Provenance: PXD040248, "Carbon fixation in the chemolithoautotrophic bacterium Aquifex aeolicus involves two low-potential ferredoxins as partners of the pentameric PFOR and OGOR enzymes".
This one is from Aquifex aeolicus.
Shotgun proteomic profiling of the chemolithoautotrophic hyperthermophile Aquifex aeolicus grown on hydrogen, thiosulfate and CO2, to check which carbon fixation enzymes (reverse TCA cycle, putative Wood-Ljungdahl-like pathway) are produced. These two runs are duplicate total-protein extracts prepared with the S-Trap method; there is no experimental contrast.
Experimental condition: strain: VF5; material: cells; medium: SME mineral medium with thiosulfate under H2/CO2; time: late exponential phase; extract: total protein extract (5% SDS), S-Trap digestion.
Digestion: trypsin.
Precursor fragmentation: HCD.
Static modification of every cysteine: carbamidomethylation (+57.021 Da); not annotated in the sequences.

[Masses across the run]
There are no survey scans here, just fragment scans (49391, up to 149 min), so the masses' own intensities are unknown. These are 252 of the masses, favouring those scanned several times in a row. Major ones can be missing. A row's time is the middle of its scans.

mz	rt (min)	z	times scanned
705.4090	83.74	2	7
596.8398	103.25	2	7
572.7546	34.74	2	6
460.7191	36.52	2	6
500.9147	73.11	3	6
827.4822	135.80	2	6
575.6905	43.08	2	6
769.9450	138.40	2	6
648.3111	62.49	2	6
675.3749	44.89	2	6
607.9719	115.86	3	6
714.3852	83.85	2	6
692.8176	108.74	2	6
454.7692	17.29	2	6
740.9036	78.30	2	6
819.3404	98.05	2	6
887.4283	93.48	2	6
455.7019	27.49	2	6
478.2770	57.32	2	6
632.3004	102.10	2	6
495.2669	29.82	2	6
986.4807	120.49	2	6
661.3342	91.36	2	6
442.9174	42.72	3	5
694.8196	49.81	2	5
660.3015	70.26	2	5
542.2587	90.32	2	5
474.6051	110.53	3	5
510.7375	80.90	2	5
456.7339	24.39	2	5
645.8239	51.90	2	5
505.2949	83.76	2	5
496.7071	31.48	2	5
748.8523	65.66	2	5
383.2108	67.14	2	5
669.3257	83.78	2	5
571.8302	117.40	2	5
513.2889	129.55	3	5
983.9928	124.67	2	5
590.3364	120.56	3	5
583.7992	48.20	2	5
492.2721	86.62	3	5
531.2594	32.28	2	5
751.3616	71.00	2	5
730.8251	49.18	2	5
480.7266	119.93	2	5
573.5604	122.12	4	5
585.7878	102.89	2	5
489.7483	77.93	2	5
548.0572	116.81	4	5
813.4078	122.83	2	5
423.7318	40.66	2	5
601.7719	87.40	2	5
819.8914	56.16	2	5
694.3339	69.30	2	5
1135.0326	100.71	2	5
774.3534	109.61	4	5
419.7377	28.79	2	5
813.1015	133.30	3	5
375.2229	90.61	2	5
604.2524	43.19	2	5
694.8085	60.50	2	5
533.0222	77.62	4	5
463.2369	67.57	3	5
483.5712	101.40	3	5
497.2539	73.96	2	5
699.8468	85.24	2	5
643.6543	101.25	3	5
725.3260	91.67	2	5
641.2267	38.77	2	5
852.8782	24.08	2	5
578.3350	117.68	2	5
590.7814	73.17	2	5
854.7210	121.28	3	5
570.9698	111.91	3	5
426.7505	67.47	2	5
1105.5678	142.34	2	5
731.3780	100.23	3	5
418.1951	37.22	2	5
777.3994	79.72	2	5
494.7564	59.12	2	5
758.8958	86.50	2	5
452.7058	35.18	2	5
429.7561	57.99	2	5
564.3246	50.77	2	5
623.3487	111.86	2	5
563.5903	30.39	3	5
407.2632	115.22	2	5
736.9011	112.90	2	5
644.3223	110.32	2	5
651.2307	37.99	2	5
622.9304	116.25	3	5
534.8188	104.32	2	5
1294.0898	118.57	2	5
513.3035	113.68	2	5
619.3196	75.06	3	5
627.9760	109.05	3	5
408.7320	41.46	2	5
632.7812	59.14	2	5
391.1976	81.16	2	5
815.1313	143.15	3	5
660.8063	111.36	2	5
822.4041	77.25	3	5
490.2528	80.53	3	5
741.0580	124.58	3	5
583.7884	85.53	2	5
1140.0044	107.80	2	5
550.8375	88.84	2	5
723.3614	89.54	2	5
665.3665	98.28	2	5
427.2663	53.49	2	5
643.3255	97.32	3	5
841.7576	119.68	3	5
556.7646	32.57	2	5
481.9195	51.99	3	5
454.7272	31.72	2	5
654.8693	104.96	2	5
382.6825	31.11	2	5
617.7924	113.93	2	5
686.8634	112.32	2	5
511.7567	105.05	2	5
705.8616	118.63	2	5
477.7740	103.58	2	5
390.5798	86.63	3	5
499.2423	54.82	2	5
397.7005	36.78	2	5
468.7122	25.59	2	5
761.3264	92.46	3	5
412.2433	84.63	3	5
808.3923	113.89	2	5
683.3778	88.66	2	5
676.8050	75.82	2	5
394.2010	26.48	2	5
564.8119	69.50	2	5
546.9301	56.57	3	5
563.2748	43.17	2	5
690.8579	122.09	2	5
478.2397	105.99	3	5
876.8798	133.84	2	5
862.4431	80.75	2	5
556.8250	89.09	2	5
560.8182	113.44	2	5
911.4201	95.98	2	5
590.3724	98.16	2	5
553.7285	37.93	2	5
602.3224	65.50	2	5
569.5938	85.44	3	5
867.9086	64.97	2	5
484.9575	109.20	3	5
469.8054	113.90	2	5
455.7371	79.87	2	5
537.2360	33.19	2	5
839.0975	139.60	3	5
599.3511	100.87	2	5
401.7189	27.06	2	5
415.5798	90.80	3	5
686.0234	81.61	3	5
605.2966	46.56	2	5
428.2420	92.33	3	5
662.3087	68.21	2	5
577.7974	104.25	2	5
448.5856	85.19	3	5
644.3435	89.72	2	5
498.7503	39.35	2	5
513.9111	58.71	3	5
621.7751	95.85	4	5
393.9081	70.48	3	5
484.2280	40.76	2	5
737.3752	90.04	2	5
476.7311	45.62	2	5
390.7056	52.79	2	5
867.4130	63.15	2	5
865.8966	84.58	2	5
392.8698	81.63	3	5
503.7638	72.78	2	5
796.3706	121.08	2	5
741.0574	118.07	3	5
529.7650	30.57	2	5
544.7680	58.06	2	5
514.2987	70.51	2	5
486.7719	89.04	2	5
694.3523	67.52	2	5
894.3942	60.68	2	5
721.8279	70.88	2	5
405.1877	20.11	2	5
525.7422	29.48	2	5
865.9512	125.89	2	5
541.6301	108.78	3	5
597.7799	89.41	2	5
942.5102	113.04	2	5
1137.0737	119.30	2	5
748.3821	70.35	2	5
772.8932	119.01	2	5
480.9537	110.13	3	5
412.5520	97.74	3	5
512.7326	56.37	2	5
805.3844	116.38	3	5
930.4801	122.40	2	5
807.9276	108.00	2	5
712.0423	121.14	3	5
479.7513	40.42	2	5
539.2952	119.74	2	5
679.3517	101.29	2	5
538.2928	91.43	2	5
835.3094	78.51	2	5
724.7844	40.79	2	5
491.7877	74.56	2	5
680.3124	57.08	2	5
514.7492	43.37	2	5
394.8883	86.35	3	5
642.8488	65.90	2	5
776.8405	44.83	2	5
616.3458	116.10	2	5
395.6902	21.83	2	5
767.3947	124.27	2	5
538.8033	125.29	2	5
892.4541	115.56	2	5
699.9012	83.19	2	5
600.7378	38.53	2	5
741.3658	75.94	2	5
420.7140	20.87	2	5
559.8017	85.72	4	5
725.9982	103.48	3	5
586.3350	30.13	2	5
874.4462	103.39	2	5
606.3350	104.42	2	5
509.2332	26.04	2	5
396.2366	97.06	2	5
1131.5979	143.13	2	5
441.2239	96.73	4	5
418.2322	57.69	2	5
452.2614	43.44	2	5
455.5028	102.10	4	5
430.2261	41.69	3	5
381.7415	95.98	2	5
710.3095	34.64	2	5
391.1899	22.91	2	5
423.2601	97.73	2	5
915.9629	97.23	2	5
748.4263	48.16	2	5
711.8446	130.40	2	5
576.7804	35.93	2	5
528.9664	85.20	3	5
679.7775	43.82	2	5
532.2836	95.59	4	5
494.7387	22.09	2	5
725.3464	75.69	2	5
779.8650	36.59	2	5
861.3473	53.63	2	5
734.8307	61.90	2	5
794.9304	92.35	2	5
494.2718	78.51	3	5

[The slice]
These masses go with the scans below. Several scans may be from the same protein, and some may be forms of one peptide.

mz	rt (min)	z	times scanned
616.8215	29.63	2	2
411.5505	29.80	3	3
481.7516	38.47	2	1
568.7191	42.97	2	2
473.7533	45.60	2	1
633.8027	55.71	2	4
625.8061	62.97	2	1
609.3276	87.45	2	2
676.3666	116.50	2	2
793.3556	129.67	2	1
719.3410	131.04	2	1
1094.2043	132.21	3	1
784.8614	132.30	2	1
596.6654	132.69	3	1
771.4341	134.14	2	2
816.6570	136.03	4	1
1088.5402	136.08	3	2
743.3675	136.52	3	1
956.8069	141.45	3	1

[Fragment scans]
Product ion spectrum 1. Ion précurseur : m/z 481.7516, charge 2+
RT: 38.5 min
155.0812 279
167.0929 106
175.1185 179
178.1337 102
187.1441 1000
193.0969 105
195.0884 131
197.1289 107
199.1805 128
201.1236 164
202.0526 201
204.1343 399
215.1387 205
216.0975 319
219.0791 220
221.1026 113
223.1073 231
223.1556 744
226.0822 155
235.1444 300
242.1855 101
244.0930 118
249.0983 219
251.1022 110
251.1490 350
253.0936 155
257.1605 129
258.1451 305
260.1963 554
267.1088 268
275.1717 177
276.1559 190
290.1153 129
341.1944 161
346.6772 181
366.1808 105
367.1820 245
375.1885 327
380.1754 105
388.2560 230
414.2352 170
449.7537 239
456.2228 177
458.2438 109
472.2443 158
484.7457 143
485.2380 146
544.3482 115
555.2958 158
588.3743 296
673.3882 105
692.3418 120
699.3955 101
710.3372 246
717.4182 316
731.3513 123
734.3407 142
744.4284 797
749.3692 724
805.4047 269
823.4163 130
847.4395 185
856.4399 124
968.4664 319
Identified fragments: b2-CH4SO = 155.0812 | b2 = 219.0791 | y2-H2O = 242.1855 | y2 = 260.1963 | b3 = 290.1153 | p-CH4SO++ = 449.7537 | y5 = 544.3482 | y6 = 673.3882 | y7 = 744.4284
Matches:
* AM[+15.9949]AEQGVLK (confidence 90%)
Source protein: Adenosylhomocysteinase (ahcY, O67240)

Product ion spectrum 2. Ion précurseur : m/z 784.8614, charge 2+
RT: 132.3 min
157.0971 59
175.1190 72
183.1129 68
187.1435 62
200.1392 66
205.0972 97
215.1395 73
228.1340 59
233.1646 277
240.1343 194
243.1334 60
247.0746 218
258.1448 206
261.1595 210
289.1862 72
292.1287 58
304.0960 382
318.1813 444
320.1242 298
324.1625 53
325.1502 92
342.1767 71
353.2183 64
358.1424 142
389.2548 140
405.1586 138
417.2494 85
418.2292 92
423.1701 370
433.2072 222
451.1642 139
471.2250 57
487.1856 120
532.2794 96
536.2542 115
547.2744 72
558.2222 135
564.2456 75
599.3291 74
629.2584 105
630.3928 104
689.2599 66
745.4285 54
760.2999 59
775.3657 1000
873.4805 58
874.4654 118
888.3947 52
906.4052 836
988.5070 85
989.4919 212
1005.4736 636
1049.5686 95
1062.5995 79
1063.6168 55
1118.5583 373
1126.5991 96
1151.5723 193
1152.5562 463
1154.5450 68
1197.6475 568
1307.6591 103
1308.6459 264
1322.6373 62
Identified fragments: y2-H2O = 200.1392 | b2 = 247.0746 | y3 = 289.1862 | b3 = 304.0960 | int. GFL = 318.1813 | int. DGF = 320.1242 | int. PME = 358.1424 | int. GFLV = 417.2494 | y4 = 418.2292 | a4 = 423.1701 | int. DGFL = 433.2072 | b4 = 451.1642 | int. PMEE = 487.1856 | a5 = 536.2542 | y5 = 547.2744 | int. PMEEA = 558.2222 | b5 = 564.2456 | int. PMEEAA = 629.2584 | y7 = 775.3657 | y8-H2O = 888.3947 | y8 = 906.4052 | y9 = 1005.4736 | y10 = 1118.5583 | y12 = 1322.6373
Matches:
* MDGFLVMPMEEAAK (confidence 99%)
Source protein: Adenosylhomocysteinase (ahcY, O67240)

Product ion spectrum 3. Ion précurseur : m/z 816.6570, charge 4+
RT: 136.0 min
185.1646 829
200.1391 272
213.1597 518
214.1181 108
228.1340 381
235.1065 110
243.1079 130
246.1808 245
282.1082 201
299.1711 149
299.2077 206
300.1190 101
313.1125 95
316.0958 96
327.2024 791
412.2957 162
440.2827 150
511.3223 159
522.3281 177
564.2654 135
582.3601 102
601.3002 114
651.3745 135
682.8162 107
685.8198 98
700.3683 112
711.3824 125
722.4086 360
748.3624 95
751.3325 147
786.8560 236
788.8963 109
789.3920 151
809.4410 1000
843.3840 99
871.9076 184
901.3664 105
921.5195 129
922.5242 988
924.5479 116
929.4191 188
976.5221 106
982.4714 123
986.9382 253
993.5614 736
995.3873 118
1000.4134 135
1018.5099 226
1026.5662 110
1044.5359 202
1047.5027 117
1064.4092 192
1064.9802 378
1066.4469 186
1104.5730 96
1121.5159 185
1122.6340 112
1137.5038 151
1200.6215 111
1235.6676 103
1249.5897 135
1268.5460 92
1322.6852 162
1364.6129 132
Identified fragments: a2 = 185.1646 | int. NL-CO = 200.1391 | b2 = 213.1597 | int. VN = 214.1181 | int. NL = 228.1340 | int. SF = 235.1065 | int. NQ = 243.1079 | y2 = 246.1808 | int. NLA = 299.1711 | a3 = 299.2077 | b3 = 327.2024 | b4 = 440.2827 | b5 = 511.3223 | y4 = 522.3281 | b6 = 582.3601 | y5 = 651.3745 | y6 = 722.4086 | b16++ = 788.8963 | b16++ isotope = 789.3920 | y7 = 809.4410 | y8 = 922.5242 | b10 = 976.5221 | y9 = 993.5614 | y11 = 1235.6676 | y12 = 1322.6852
Matches:
* LVNLAAAEGHPASVMDMSFSNQALSAEYIVK (confidence 99%)
Source protein: Adenosylhomocysteinase (ahcY, O67240)

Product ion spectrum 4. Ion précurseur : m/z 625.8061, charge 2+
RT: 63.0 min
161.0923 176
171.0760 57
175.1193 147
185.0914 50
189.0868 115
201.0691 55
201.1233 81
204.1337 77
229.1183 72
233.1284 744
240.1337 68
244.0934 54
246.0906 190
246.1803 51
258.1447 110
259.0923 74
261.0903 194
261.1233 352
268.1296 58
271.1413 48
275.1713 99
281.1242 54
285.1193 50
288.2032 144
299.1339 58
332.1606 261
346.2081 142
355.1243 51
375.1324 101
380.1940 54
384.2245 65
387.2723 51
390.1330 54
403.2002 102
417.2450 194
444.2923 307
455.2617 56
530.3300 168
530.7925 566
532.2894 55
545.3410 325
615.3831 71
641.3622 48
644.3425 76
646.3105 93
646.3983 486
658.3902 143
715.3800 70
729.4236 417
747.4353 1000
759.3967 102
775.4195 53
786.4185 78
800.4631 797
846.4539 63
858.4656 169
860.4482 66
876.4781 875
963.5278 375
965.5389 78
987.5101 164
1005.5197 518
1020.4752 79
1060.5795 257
Identified fragments: y1 = 175.1193 | int. TGV-H2O = 240.1337 | b3 = 246.0906 | int. TGV = 258.1447 | int. EE = 259.0923 | int. ME = 261.0903 | y2 = 288.2032 | b4 = 375.1324 | y3 = 387.2723 | int. MEE = 390.1330 | y4 = 444.2923 | y5 = 545.3410 | y7-H2O = 729.4236 | y7 = 747.4353 | y8-H2O = 858.4656 | y8 = 876.4781 | y9-H2O = 987.5101 | y9 = 1005.5197
Matches:
* GGMEETTTGVIR (confidence 99%)
Source protein: Adenosylhomocysteinase (ahcY, O67240)

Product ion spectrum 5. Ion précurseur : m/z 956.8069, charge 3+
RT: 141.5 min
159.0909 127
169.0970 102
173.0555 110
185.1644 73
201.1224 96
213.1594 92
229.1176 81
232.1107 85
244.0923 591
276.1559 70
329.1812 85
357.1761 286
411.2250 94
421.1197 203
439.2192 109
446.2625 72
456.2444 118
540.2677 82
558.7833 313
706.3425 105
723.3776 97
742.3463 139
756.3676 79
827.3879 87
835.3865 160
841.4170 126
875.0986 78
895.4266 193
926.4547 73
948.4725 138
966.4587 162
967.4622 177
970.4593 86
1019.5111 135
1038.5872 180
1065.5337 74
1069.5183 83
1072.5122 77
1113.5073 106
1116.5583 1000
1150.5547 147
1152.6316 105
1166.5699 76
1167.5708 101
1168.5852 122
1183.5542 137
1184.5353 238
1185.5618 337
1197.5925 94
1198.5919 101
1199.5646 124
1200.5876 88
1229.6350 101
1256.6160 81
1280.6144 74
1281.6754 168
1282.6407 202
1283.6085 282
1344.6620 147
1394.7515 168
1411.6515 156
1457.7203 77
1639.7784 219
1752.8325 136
Identified fragments: int. PA = 169.0970 | b2 = 173.0555 | int. IV-CO = 185.1644 | int. VE-CO = 201.1224 | int. IV = 213.1594 | int. VE = 229.1176 | b3 = 244.0923 | y2 = 276.1559 | a4 = 329.1812 | b4 = 357.1761 | int. PALE = 411.2250 | y4 = 446.2625 | b5 = 456.2444 | int. PALEE = 540.2677 | y10++ = 558.7833 | y6 = 706.3425 | y7 = 835.3865 | y8 = 948.4725 | y9 = 1019.5111 | b11 = 1069.5183 | y10 = 1116.5583 | b12 = 1183.5542 | y22-NH3++ = 1198.5919 | y11 = 1229.6350 | y23++ = 1256.6160 | b13 = 1282.6407 | y12 = 1344.6620 | b14 = 1411.6515 | b16 = 1639.7784 | b17 = 1752.8325
Matches:
* DGAIVANSGHFNVEIDIPALEEMAVEK (confidence 99%)
Source protein: Adenosylhomocysteinase (ahcY, O67240)
Apparently also in the isolation window: MECVLENPYILIYEK, 2+, precursor 957.47. Ions: b3 = 421.1197 | y3 = 439.2192 | y8 = 1038.5872 | y9 = 1152.6316 | y10 = 1281.6754 | y11 = 1394.7515

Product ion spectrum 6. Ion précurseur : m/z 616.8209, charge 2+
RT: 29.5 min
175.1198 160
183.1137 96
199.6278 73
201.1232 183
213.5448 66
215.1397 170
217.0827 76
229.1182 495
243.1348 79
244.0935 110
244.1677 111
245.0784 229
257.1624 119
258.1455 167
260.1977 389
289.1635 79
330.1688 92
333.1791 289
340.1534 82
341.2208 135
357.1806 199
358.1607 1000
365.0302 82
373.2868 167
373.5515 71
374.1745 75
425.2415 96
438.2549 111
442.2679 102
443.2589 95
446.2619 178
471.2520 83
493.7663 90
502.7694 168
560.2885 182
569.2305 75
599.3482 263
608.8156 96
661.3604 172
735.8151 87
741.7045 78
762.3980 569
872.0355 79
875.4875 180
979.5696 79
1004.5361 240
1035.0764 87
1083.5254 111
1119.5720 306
Identified fragments: a2 = 201.1232 | int. LT = 215.1397 | int. DE-CO = 217.0827 | b2 = 229.1182 | int. EL = 243.1348 | int. DE = 245.0784 | int. QK = 257.1624 | a3 = 330.1688 | b3-H2O = 340.1534 | b3 = 358.1607 | y7++ = 438.2549 | b4 = 471.2520 | y8-H2O++ = 493.7663 | y8++ = 502.7694 | y9++ = 560.2885 | y5 = 661.3604 | y6 = 762.3980 | y7 = 875.4875 | y8 = 1004.5361 | y9 = 1119.5720
Matches:
* IDELTEEQKK (confidence 99%)
Source protein: Adenosylhomocysteinase (ahcY, O67240)

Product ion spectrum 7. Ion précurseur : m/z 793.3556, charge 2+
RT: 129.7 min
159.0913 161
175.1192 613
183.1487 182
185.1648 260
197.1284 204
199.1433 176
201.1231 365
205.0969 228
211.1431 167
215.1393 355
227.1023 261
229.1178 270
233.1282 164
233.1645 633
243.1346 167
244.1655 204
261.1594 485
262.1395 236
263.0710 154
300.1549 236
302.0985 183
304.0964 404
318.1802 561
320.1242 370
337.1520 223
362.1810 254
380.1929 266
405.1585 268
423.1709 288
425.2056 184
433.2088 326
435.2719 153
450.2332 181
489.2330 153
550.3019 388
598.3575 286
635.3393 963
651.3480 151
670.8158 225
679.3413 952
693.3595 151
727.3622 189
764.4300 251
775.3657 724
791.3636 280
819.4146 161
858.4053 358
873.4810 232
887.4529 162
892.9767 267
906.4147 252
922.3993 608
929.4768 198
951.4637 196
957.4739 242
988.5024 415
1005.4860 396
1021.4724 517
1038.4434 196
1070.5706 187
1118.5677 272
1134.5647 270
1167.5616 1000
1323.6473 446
Identified fragments: y2-NH3 = 201.1231 | b3 = 304.0964 | y7 = 775.3657 | y8-CH4SO = 858.4053 | y8 = 922.3993 | y9-CH4SO = 957.4739 | y9 = 1021.4724 | b9 = 1038.4434 | y10 = 1134.5647
Matches:
* MDGFLVM[+15.9949]PMEEAAK with an M+1 precursor (confidence 55%)
* MDGFLVMPM[+15.9949]EEAAK with an M+1 precursor (confidence 15%)
Source protein: Adenosylhomocysteinase (ahcY, O67240), if the peptide is right

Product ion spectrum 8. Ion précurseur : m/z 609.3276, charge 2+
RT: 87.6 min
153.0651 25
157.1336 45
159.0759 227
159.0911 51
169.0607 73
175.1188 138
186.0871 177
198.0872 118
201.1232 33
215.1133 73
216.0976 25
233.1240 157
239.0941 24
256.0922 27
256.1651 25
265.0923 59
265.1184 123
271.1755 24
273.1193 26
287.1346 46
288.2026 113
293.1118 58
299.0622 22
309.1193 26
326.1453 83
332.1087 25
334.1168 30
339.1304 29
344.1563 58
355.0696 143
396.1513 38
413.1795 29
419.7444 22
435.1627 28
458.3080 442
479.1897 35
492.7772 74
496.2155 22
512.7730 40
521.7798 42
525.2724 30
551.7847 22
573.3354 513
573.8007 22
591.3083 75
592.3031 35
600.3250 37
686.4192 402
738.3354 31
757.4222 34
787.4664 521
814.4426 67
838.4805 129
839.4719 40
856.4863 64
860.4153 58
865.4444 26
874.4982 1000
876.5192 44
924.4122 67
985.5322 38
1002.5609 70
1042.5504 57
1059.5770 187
Identified fragments: b2 = 159.0759 | y1 = 175.1188 | int. GQ = 186.0871 | b3-H2O = 198.0872 | b3 = 216.0976 | y2-NH3 = 271.1755 | int. GQS = 273.1193 | int. TGQ = 287.1346 | y2 = 288.2026 | b4-H2O = 326.1453 | b4 = 344.1563 | b5-H2O = 413.1795 | y4 = 458.3080 | y9-H2O++ = 492.7772 | y10-NH3++ = 521.7798 | y5 = 573.3354 | p-H2O++ = 600.3250 | y6 = 686.4192 | y7 = 787.4664 | y8-H2O = 856.4863 | y8 = 874.4982 | y9-NH3 = 985.5322 | y9 = 1002.5609 | y10-NH3 = 1042.5504 | y10 = 1059.5770
Matches:
* GTGQSTIDGILR (confidence 99%)
Source protein: Adenosylhomocysteinase (ahcY, O67240)

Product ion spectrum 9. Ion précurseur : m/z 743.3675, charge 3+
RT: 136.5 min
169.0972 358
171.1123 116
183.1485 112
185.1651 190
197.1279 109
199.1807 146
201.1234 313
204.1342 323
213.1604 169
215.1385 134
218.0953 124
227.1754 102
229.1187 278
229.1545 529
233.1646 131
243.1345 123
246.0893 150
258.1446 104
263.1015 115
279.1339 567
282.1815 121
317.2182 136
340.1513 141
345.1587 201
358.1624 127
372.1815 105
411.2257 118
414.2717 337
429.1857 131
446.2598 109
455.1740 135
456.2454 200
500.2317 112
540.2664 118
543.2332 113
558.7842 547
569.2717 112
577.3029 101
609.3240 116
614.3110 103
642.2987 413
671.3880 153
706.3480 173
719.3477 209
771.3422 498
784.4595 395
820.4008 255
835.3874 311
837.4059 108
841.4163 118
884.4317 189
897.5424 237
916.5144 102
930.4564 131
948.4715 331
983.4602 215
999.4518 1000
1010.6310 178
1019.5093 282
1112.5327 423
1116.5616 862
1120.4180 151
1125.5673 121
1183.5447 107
Against scan 5, this peptide measures about 640.32 Da lighter. Recurring here: scan 5's y4, y6, y7, y8, y9, y10 and y10++. Shifted by that mass: scan 5's b12 to 543.2332 (b5 here), b14 to 771.3422 (b7 here), b16 to 999.4518 (b9 here), b17 to 1112.5327 (b10 here).
Identified fragments: int. PA = 169.0972 | int. AV = 171.1123 | int. VE-CO = 201.1234 | int. EI-CO = 215.1385 | int. VE = 229.1187 | int. EI = 243.1345 | y2-H2O = 258.1446 | int. IPA = 282.1815 | int. EID-H2O = 340.1513 | y6-NH3++ = 345.1587 | int. EID = 358.1624 | int. PALE = 411.2257 | b4 = 429.1857 | y4 = 446.2598 | int. NVEI = 456.2454 | b9++ = 500.2317 | int. PALEE = 540.2664 | b5 = 543.2332 | y10++ = 558.7842 | y5 = 577.3029 | b6 = 642.2987 | y6 = 706.3480 | b7 = 771.3422 | y7 = 835.3874 | b8 = 884.4317 | y8-H2O = 930.4564 | y8 = 948.4715 | b9 = 999.4518 | y9 = 1019.5093 | b10 = 1112.5327 | y10 = 1116.5616
Matches:
* SGHFNVEIDIPALEEMAVEK (confidence 99%)
Source protein: Adenosylhomocysteinase (ahcY, O67240)

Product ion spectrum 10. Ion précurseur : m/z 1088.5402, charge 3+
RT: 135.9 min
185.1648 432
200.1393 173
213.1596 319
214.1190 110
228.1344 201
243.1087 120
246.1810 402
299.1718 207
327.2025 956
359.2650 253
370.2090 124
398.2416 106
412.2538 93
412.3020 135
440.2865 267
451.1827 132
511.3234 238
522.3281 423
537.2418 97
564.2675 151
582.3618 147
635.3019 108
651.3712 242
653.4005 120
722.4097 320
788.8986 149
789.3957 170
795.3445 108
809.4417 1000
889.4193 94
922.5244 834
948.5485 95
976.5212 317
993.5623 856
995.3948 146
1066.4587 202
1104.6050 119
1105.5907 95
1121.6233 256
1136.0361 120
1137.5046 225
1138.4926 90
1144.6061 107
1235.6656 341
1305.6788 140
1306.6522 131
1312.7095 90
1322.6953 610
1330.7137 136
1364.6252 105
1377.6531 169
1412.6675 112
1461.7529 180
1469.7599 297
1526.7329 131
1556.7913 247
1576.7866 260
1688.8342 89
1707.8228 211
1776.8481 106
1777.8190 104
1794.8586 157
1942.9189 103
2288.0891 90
Same neutral mass as scan 3, in a different charge state and at about the same time. The peaks in common include scan 3's y4, y5, y6, y7, y8, y9, y11 and y12.
Identified fragments: a2 = 185.1648 | int. NL-CO = 200.1393 | b2 = 213.1596 | int. VN = 214.1190 | int. NL = 228.1344 | int. NQ = 243.1087 | y2 = 246.1810 | int. NLA = 299.1718 | b3 = 327.2025 | y3 = 359.2650 | int. NLAA = 370.2090 | int. VNLA = 398.2416 | b4 = 440.2865 | int. SAEY = 451.1827 | b5 = 511.3234 | y4 = 522.3281 | b6 = 582.3618 | y5 = 651.3712 | b7 = 653.4005 | y6 = 722.4097 | b16++ = 788.8986 | b16++ isotope = 789.3957 | y7 = 809.4417 | b18-NH3++ = 889.4193 | y8 = 922.5244 | b10 = 976.5212 | y9 = 993.5623 | y10 = 1121.6233 | b22++ = 1136.0361 | b12 = 1144.6061 | y11 = 1235.6656 | y12-NH3 = 1305.6788 | b14-H2O = 1312.7095 | y12 = 1322.6953 | b14 = 1330.7137 | y27++ = 1412.6675 | b15 = 1461.7529 | y13 = 1469.7599 | y14 = 1556.7913 | b16 = 1576.7866 | b17 = 1707.8228 | b18-H2O = 1776.8481 | b18-NH3 = 1777.8190 | b18 = 1794.8586 | y21 = 2288.0891
Matches:
* LVNLAAAEGHPASVMDMSFSNQALSAEYIVK (confidence 99%)
Source protein: Adenosylhomocysteinase (ahcY, O67240)

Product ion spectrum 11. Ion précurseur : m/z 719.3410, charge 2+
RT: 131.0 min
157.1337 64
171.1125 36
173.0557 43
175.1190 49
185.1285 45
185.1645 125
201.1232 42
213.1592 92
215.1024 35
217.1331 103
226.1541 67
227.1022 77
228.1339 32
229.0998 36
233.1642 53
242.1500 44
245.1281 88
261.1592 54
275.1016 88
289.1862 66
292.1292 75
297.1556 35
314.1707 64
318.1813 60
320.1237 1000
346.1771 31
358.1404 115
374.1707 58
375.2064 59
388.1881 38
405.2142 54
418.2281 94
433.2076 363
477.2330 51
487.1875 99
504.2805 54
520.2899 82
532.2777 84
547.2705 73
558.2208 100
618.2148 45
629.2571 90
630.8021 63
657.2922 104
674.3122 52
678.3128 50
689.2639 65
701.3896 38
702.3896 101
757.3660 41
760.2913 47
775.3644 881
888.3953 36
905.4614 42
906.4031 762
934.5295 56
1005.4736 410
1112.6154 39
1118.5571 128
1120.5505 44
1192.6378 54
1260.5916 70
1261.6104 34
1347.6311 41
Relative to scan 2, this peptide measures about 131.04 Da lighter. Shared peaks include scan 2's y3, y4, y5, y7, y8, y9 and y10. Shifted by that mass: that scan's b3 to 173.0557 (b2 here), b4 to 320.1237 (b3 here), b5 to 433.2076 (b4 here).
Identified fragments: b2 = 173.0557 | int. LV-CO = 185.1645 | y2-NH3 = 201.1232 | int. LV = 213.1592 | int. MP = 229.0998 | int. FL-CO = 233.1642 | int. FL = 261.1592 | y3 = 289.1862 | a3 = 292.1292 | int. GFL = 318.1813 | b3 = 320.1237 | int. PME = 358.1404 | y7++ = 388.1881 | a4 = 405.2142 | y4 = 418.2281 | b4 = 433.2076 | int. PMEE = 487.1875 | a5 = 504.2805 | b5 = 532.2777 | y5 = 547.2705 | int. PMEEA = 558.2208 | int. PMEEAA = 629.2571 | y6 = 678.3128 | y7 = 775.3644 | y8-H2O = 888.3953 | y8 = 906.4031 | y9 = 1005.4736 | y10 = 1118.5571
Matches:
* DGFLVMPMEEAAK (confidence 99%)
Source protein: Adenosylhomocysteinase (ahcY, O67240)

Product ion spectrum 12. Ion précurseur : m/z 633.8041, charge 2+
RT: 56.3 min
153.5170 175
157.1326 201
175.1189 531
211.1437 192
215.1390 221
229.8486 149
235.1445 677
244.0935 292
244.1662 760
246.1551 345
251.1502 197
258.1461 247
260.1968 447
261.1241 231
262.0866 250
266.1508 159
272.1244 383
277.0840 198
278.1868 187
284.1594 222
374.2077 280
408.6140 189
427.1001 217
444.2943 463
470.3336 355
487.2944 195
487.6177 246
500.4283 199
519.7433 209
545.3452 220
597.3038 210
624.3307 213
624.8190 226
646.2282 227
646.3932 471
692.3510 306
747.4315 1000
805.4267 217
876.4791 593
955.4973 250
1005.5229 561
Relative to scan 4, this peptide measures about 16.00 Da heavier. Shared peaks include scan 4's y1, y4, y5, y7, y8 and y9. Shifted by that mass: scan 4's b3 to 262.0866.
Identified fragments: y1 = 175.1189 | int. TGV = 258.1461 | b3 = 262.0866 | y4 = 444.2943 | y5 = 545.3452 | y6 = 646.3932 | y7 = 747.4315 | y8 = 876.4791 | y9 = 1005.5229
Matches:
* GGM[+15.9949]EETTTGVIR (confidence 99%)
Source protein: Adenosylhomocysteinase (ahcY, O67240)

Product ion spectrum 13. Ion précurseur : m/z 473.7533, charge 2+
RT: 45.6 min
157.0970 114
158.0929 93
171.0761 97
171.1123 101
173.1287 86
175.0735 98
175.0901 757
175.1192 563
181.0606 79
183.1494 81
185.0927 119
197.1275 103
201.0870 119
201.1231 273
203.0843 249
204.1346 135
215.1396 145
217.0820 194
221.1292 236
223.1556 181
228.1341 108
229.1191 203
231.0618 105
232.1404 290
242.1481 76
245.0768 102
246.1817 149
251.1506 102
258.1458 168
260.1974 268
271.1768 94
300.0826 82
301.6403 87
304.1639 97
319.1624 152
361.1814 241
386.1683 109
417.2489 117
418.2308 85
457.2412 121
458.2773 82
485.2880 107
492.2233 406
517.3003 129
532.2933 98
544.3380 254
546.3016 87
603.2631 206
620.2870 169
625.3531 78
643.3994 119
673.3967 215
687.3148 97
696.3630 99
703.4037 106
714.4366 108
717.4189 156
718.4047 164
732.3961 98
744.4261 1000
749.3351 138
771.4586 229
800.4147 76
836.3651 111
Against scan 1, this peptide measures about 16.00 Da lighter. Shared peaks include scan 1's y2, y5, y6 and y7. Moved by the same mass: scan 1's b2 to 203.0843.
Identified fragments: a2 = 175.0901 | b2 = 203.0843 | y2 = 260.1974 | int. AEQG = 386.1683 | y5 = 544.3380 | y6 = 673.3967 | b7 = 687.3148 | y7 = 744.4261
Matches:
* AMAEQGVLK (confidence 90%)
Source protein: Adenosylhomocysteinase (ahcY, O67240)

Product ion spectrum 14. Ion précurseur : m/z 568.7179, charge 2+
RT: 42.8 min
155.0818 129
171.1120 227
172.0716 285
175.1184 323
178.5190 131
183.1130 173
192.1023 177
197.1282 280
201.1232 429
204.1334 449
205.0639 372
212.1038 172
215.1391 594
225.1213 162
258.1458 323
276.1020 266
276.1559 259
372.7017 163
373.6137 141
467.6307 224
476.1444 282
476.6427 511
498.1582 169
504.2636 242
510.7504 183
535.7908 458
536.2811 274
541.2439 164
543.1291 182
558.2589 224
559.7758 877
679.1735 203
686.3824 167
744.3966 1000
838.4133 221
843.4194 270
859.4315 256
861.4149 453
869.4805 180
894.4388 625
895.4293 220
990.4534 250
Identified fragments: nothing assigned
Matches: unidentified

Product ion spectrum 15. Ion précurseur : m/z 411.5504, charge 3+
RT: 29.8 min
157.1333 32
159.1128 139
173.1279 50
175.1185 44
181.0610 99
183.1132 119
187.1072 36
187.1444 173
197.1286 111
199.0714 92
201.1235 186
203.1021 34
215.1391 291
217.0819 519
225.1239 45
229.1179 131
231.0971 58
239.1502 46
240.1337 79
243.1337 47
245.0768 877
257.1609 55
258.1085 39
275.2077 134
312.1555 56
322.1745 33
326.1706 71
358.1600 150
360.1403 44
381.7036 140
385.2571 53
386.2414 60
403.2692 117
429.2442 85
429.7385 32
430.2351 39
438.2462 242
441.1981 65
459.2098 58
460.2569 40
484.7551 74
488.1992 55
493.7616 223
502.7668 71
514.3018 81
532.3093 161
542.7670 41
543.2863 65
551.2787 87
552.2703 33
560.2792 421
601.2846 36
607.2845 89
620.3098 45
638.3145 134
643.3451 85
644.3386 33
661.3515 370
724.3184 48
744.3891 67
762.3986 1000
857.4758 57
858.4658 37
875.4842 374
Same neutral mass as scan 6, at another charge and at about the same time. Shared peaks include scan 6's b2, b3, y5, y6, y7, y7++, y8++ and y9++.
Identified fragments: int. LT-CO = 187.1444 | int. LT-H2O = 197.1286 | a2 = 201.1235 | int. TE-CO = 203.1021 | int. LT = 215.1391 | int. DE-CO = 217.0819 | int. EL-H2O = 225.1239 | b2 = 229.1179 | int. TE = 231.0971 | int. EL = 243.1337 | int. DE = 245.0768 | int. QK = 257.1609 | int. EQ = 258.1085 | y2 = 275.2077 | y5-H2O++ = 322.1745 | b3 = 358.1600 | int. TEE = 360.1403 | y6++ = 381.7036 | y3-H2O = 385.2571 | y3-NH3 = 386.2414 | y3 = 403.2692 | y7-H2O++ = 429.2442 | y7++ = 438.2462 | int. DELT = 459.2098 | int. TEEQ = 488.1992 | y8-H2O++ = 493.7616 | y8++ = 502.7668 | y4-H2O = 514.3018 | y4 = 532.3093 | y9-H2O++ = 551.2787 | y9++ = 560.2792 | y5-H2O = 643.3451 | y5 = 661.3515 | y6-H2O = 744.3891 | y6 = 762.3986 | y7-H2O = 857.4758 | y7 = 875.4842
Matches:
* IDELTEEQKK (confidence 99%)
Source protein: Adenosylhomocysteinase (ahcY, O67240)

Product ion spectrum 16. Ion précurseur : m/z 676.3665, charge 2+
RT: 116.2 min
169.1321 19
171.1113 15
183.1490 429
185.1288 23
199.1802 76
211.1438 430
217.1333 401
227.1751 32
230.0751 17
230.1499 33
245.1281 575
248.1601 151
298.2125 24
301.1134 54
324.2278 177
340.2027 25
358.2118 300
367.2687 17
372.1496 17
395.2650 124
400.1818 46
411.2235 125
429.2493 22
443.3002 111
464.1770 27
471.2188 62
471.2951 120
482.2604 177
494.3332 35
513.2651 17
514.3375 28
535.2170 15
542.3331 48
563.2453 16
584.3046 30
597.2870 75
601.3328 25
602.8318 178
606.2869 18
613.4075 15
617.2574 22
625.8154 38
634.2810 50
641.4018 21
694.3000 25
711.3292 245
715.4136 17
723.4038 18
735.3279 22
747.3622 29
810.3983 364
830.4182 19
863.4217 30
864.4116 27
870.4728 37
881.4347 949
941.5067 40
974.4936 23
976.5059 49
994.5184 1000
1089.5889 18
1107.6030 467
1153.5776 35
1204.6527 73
Identified fragments: int. AV = 171.1113 | int. PI-CO = 183.1490 | int. IA = 185.1288 | int. II-CO = 199.1802 | int. PI = 211.1438 | a2 = 217.1333 | int. II = 227.1751 | int. ND = 230.0751 | y2-H2O = 230.1499 | b2 = 245.1281 | y2 = 248.1601 | int. IIA = 298.2125 | int. NDA = 301.1134 | int. PII = 324.2278 | b3-H2O = 340.2027 | b3 = 358.2118 | int. PIIA = 395.2650 | int. AVND = 400.1818 | y3 = 411.2235 | a4 = 443.3002 | int. NDAY = 464.1770 | b4 = 471.2951 | y4 = 482.2604 | int. PIIAV = 494.3332 | a5 = 514.3375 | b5 = 542.3331 | y5 = 597.2870 | y11++ = 602.8318 | a6 = 613.4075 | b6 = 641.4018 | y6-NH3 = 694.3000 | y6 = 711.3292 | y7 = 810.3983 | y8-H2O = 863.4217 | y8-NH3 = 864.4116 | b8 = 870.4728 | y8 = 881.4347 | b9 = 941.5067 | y9-H2O = 976.5059 | y9 = 994.5184 | y10-H2O = 1089.5889 | y10 = 1107.6030 | y11 = 1204.6527
Matches:
* FPIIAVNDAYTK (confidence 99%)
Source protein: Adenosylhomocysteinase (ahcY, O67240)

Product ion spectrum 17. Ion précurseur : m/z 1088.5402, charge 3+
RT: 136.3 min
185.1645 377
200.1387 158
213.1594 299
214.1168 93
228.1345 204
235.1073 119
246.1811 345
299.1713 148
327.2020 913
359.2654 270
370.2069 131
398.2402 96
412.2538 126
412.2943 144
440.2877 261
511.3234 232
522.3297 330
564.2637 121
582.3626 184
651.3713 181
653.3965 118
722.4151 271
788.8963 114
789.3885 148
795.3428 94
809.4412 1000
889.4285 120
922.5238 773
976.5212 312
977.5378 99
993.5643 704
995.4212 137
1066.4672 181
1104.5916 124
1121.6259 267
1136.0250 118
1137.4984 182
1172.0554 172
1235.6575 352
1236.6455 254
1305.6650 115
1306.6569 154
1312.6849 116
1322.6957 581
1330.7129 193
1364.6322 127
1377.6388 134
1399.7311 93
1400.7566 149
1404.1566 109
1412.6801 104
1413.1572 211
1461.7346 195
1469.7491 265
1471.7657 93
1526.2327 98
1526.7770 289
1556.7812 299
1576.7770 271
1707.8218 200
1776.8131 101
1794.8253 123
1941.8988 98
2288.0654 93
The same precursor as scan 10 and at about the same time. Shared peaks include that scan's y9, y10, y11, y12, y13, y14, y21 and y27++.
Identified fragments: a2 = 185.1645 | int. NL-CO = 200.1387 | b2 = 213.1594 | int. VN = 214.1168 | int. NL = 228.1345 | int. SF = 235.1073 | y2 = 246.1811 | int. NLA = 299.1713 | b3 = 327.2020 | y3 = 359.2654 | int. NLAA = 370.2069 | int. VNLA = 398.2402 | a4 = 412.2943 | b4 = 440.2877 | b5 = 511.3234 | y4 = 522.3297 | b6 = 582.3626 | y5 = 651.3713 | b7 = 653.3965 | y6 = 722.4151 | b16++ = 788.8963 | y7 = 809.4412 | b18-NH3++ = 889.4285 | y8 = 922.5238 | b10 = 976.5212 | y9 = 993.5643 | y10-NH3 = 1104.5916 | y10 = 1121.6259 | b22++ = 1136.0250 | y11 = 1235.6575 | y12-NH3 = 1305.6650 | b14-H2O = 1312.6849 | y12 = 1322.6957 | b14 = 1330.7129 | y27-NH3++ = 1404.1566 | y27++ = 1412.6801 | b15 = 1461.7346 | y13 = 1469.7491 | y29++ = 1526.2327 | y14 = 1556.7812 | b16 = 1576.7770 | b17 = 1707.8218 | b19 = 1941.8988 | y21 = 2288.0654
Matches:
* LVNLAAAEGHPASVMDMSFSNQALSAEYIVK (confidence 99%)
Source protein: Adenosylhomocysteinase (ahcY, O67240)

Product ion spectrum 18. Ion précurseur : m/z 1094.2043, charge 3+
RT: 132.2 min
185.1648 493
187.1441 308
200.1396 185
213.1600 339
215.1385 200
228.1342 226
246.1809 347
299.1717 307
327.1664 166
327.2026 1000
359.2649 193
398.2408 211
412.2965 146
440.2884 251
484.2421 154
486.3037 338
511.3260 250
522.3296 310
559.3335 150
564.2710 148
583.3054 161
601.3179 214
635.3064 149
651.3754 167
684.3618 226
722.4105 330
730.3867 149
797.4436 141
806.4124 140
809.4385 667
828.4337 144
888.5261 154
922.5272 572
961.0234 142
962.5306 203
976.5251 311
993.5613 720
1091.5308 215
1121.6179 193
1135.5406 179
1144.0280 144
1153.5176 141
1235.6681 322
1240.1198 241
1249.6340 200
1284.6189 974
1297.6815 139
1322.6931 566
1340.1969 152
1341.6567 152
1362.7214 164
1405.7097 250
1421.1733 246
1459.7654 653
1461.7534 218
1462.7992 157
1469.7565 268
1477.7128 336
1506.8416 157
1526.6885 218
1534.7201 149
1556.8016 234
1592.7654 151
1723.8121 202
Identified fragments: a2 = 185.1648 | int. NL-CO = 200.1396 | b2 = 213.1600 | int. NL = 228.1342 | y2 = 246.1809 | int. NLA = 299.1717 | b3 = 327.2026 | y3 = 359.2649 | int. VNLA = 398.2408 | b4 = 440.2884 | b5 = 511.3260 | y4 = 522.3296 | y5 = 651.3754 | y6 = 722.4105 | y7 = 809.4385 | y8 = 922.5272 | b10 = 976.5251 | y9 = 993.5613 | y10 = 1121.6179 | b22++ = 1144.0280 | y11 = 1235.6681 | y12 = 1322.6931 | y13 = 1469.7565 | y14 = 1556.8016 | b16 = 1592.7654 | b17 = 1723.8121
Matches:
* LVNLAAAEGHPASVM[+15.9949]DMSFSNQALSAEYIVK with an M+1 precursor (confidence 70%)
* LVNLAAAEGHPASVMDM[+15.9949]SFSNQALSAEYIVK with an M+1 precursor (confidence 30%)
Source protein: Adenosylhomocysteinase (ahcY, O67240)

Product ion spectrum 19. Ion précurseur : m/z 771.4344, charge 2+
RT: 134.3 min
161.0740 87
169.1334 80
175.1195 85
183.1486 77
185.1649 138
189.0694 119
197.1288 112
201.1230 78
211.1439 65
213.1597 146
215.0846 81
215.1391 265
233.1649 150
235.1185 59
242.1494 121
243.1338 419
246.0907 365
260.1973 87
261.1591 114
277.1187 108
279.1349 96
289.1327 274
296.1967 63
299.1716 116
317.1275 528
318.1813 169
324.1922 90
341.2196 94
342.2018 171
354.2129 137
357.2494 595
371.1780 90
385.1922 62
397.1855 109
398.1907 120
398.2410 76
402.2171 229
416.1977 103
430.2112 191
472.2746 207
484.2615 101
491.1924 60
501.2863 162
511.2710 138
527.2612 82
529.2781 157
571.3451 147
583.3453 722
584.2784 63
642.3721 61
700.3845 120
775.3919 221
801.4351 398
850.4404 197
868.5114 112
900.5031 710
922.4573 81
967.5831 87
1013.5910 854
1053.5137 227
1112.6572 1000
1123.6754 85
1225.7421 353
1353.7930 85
Identified fragments: a2 = 161.0740 | int. PI-CO = 183.1486 | int. IV-CO = 185.1649 | b2 = 189.0694 | int. VT = 201.1230 | int. PI = 211.1439 | int. IV = 213.1597 | int. GAI = 242.1494 | b3 = 246.0907 | y2 = 260.1973 | a4 = 289.1327 | b4 = 317.1275 | int. GAIV = 341.2196 | y3 = 357.2494 | a5 = 402.2171 | b5 = 430.2112 | y4 = 472.2746 | a6 = 501.2863 | b6-H2O = 511.2710 | b6 = 529.2781 | y5 = 571.3451 | y6 = 700.3845 | y7 = 801.4351 | y8 = 900.5031 | y9 = 1013.5910 | y10 = 1112.6572 | y11 = 1225.7421 | y13 = 1353.7930
Matches:
* GMGAIVIVTEVDPIK (confidence 99%)
Source protein: Adenosylhomocysteinase (ahcY, O67240)

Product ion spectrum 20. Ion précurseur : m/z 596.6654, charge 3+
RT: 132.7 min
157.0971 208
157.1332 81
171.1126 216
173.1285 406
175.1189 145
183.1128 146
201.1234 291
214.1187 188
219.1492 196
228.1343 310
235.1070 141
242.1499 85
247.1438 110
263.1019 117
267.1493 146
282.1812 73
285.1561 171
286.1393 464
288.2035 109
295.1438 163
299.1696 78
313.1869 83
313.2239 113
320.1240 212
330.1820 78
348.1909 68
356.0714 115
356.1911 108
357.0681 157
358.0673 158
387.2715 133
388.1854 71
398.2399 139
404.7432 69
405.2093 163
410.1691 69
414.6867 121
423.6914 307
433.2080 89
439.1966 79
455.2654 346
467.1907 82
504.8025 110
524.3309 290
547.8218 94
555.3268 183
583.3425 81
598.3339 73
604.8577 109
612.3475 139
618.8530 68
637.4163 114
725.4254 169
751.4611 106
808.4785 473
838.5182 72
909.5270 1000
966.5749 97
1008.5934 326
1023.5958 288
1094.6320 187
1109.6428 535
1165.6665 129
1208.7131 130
Identified fragments: b2 = 171.1126 | int. VT-CO = 173.1285 | y1 = 175.1189 | int. VT-H2O = 183.1128 | int. VT = 201.1234 | int. FV-CO = 219.1492 | int. NI = 228.1343 | int. DF-CO = 235.1070 | int. FV = 247.1438 | int. DF = 263.1019 | int. FF-CO = 267.1493 | int. GNI = 285.1561 | b3 = 286.1393 | y2 = 288.2035 | int. FF = 295.1438 | int. GDF = 320.1240 | int. FVT-H2O = 330.1820 | int. FVT = 348.1909 | y3 = 387.2715 | y7++ = 404.7432 | int. DFF = 410.1691 | b4 = 433.2080 | y8++ = 455.2654 | int. GDFF = 467.1907 | y9++ = 504.8025 | y4 = 524.3309 | y10++ = 555.3268 | y11++ = 604.8577 | y5 = 637.4163 | y6 = 751.4611 | y7 = 808.4785 | y8 = 909.5270 | y9 = 1008.5934 | y10 = 1109.6428 | y11 = 1208.7131
Matches:
* LGDFFVTVTGNIHVIR (confidence 99%)
Source protein: Adenosylhomocysteinase (ahcY, O67240)

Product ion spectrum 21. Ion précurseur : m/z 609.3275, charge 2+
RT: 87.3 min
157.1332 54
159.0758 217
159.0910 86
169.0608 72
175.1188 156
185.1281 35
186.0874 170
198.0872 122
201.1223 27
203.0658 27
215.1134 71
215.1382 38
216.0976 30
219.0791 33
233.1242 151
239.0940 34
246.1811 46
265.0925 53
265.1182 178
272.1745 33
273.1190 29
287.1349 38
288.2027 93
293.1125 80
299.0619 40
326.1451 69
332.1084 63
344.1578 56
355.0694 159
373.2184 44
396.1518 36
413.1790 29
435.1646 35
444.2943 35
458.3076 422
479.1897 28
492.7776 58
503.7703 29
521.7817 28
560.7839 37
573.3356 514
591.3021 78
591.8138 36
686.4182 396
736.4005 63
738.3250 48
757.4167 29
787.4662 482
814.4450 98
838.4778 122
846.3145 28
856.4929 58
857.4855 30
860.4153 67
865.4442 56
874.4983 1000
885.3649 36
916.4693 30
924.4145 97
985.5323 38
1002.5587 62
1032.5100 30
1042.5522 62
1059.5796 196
The same precursor as scan 8 and at about the same time. The peaks in common include that scan's y2, y4, y5, y6, y7, y8, y9 and y10.
Identified fragments: b2 = 159.0758 | y1 = 175.1188 | int. GQ = 186.0874 | b3-H2O = 198.0872 | int. TI = 215.1382 | b3 = 216.0976 | int. GQS = 273.1190 | int. TGQ = 287.1349 | y2 = 288.2027 | b4-H2O = 326.1451 | b4 = 344.1578 | b5-H2O = 413.1790 | y4 = 458.3076 | y9-H2O++ = 492.7776 | y10-NH3++ = 521.7817 | y5 = 573.3356 | y6 = 686.4182 | y7 = 787.4662 | y8-H2O = 856.4929 | y8 = 874.4983 | y9-NH3 = 985.5323 | y9 = 1002.5587 | y10-NH3 = 1042.5522 | y10 = 1059.5796
Matches:
* GTGQSTIDGILR (confidence 99%)
Source protein: Adenosylhomocysteinase (ahcY, O67240)

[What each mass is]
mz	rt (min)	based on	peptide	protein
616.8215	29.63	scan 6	IDELTEEQKK	ahcY
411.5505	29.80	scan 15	IDELTEEQKK	ahcY
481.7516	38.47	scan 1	AM[+15.9949]AEQGVLK	ahcY
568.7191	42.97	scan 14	unknown	-
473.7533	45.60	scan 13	AMAEQGVLK	ahcY
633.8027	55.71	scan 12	GGM[+15.9949]EETTTGVIR	ahcY
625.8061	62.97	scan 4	GGMEETTTGVIR	ahcY
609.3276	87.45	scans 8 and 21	GTGQSTIDGILR	ahcY
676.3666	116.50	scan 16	FPIIAVNDAYTK	ahcY
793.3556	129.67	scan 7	MDGFLVM[+15.9949]PMEEAAK with an M+1 precursor (uncertain)	ahcY, if the peptide is right
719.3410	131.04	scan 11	DGFLVMPMEEAAK	ahcY
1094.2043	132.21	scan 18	LVNLAAAEGHPASVM[+15.9949]DMSFSNQALSAEYIVK with an M+1 precursor (site uncertain)	ahcY
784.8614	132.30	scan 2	MDGFLVMPMEEAAK	ahcY
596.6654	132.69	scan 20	LGDFFVTVTGNIHVIR	ahcY
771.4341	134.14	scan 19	GMGAIVIVTEVDPIK	ahcY
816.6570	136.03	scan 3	LVNLAAAEGHPASVMDMSFSNQALSAEYIVK	ahcY
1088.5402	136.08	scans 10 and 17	LVNLAAAEGHPASVMDMSFSNQALSAEYIVK	ahcY
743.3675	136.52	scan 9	SGHFNVEIDIPALEEMAVEK	ahcY
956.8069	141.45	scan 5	DGAIVANSGHFNVEIDIPALEEMAVEK	ahcY

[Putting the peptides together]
- Scans 1, 2, 3, 4, 5, 6, 8, 9, 10, 11, 12, 13, 15, 16, 17, 18, 19, 20 and 21: 12 peptides of Adenosylhomocysteinase (ahcY, O67240). These scans cover residues 146-157, 160-180, 188-199, 228-242, 248-277, 286-312, 338-368 and 400-409 of its 418 residues. Scan 7 may belong here too.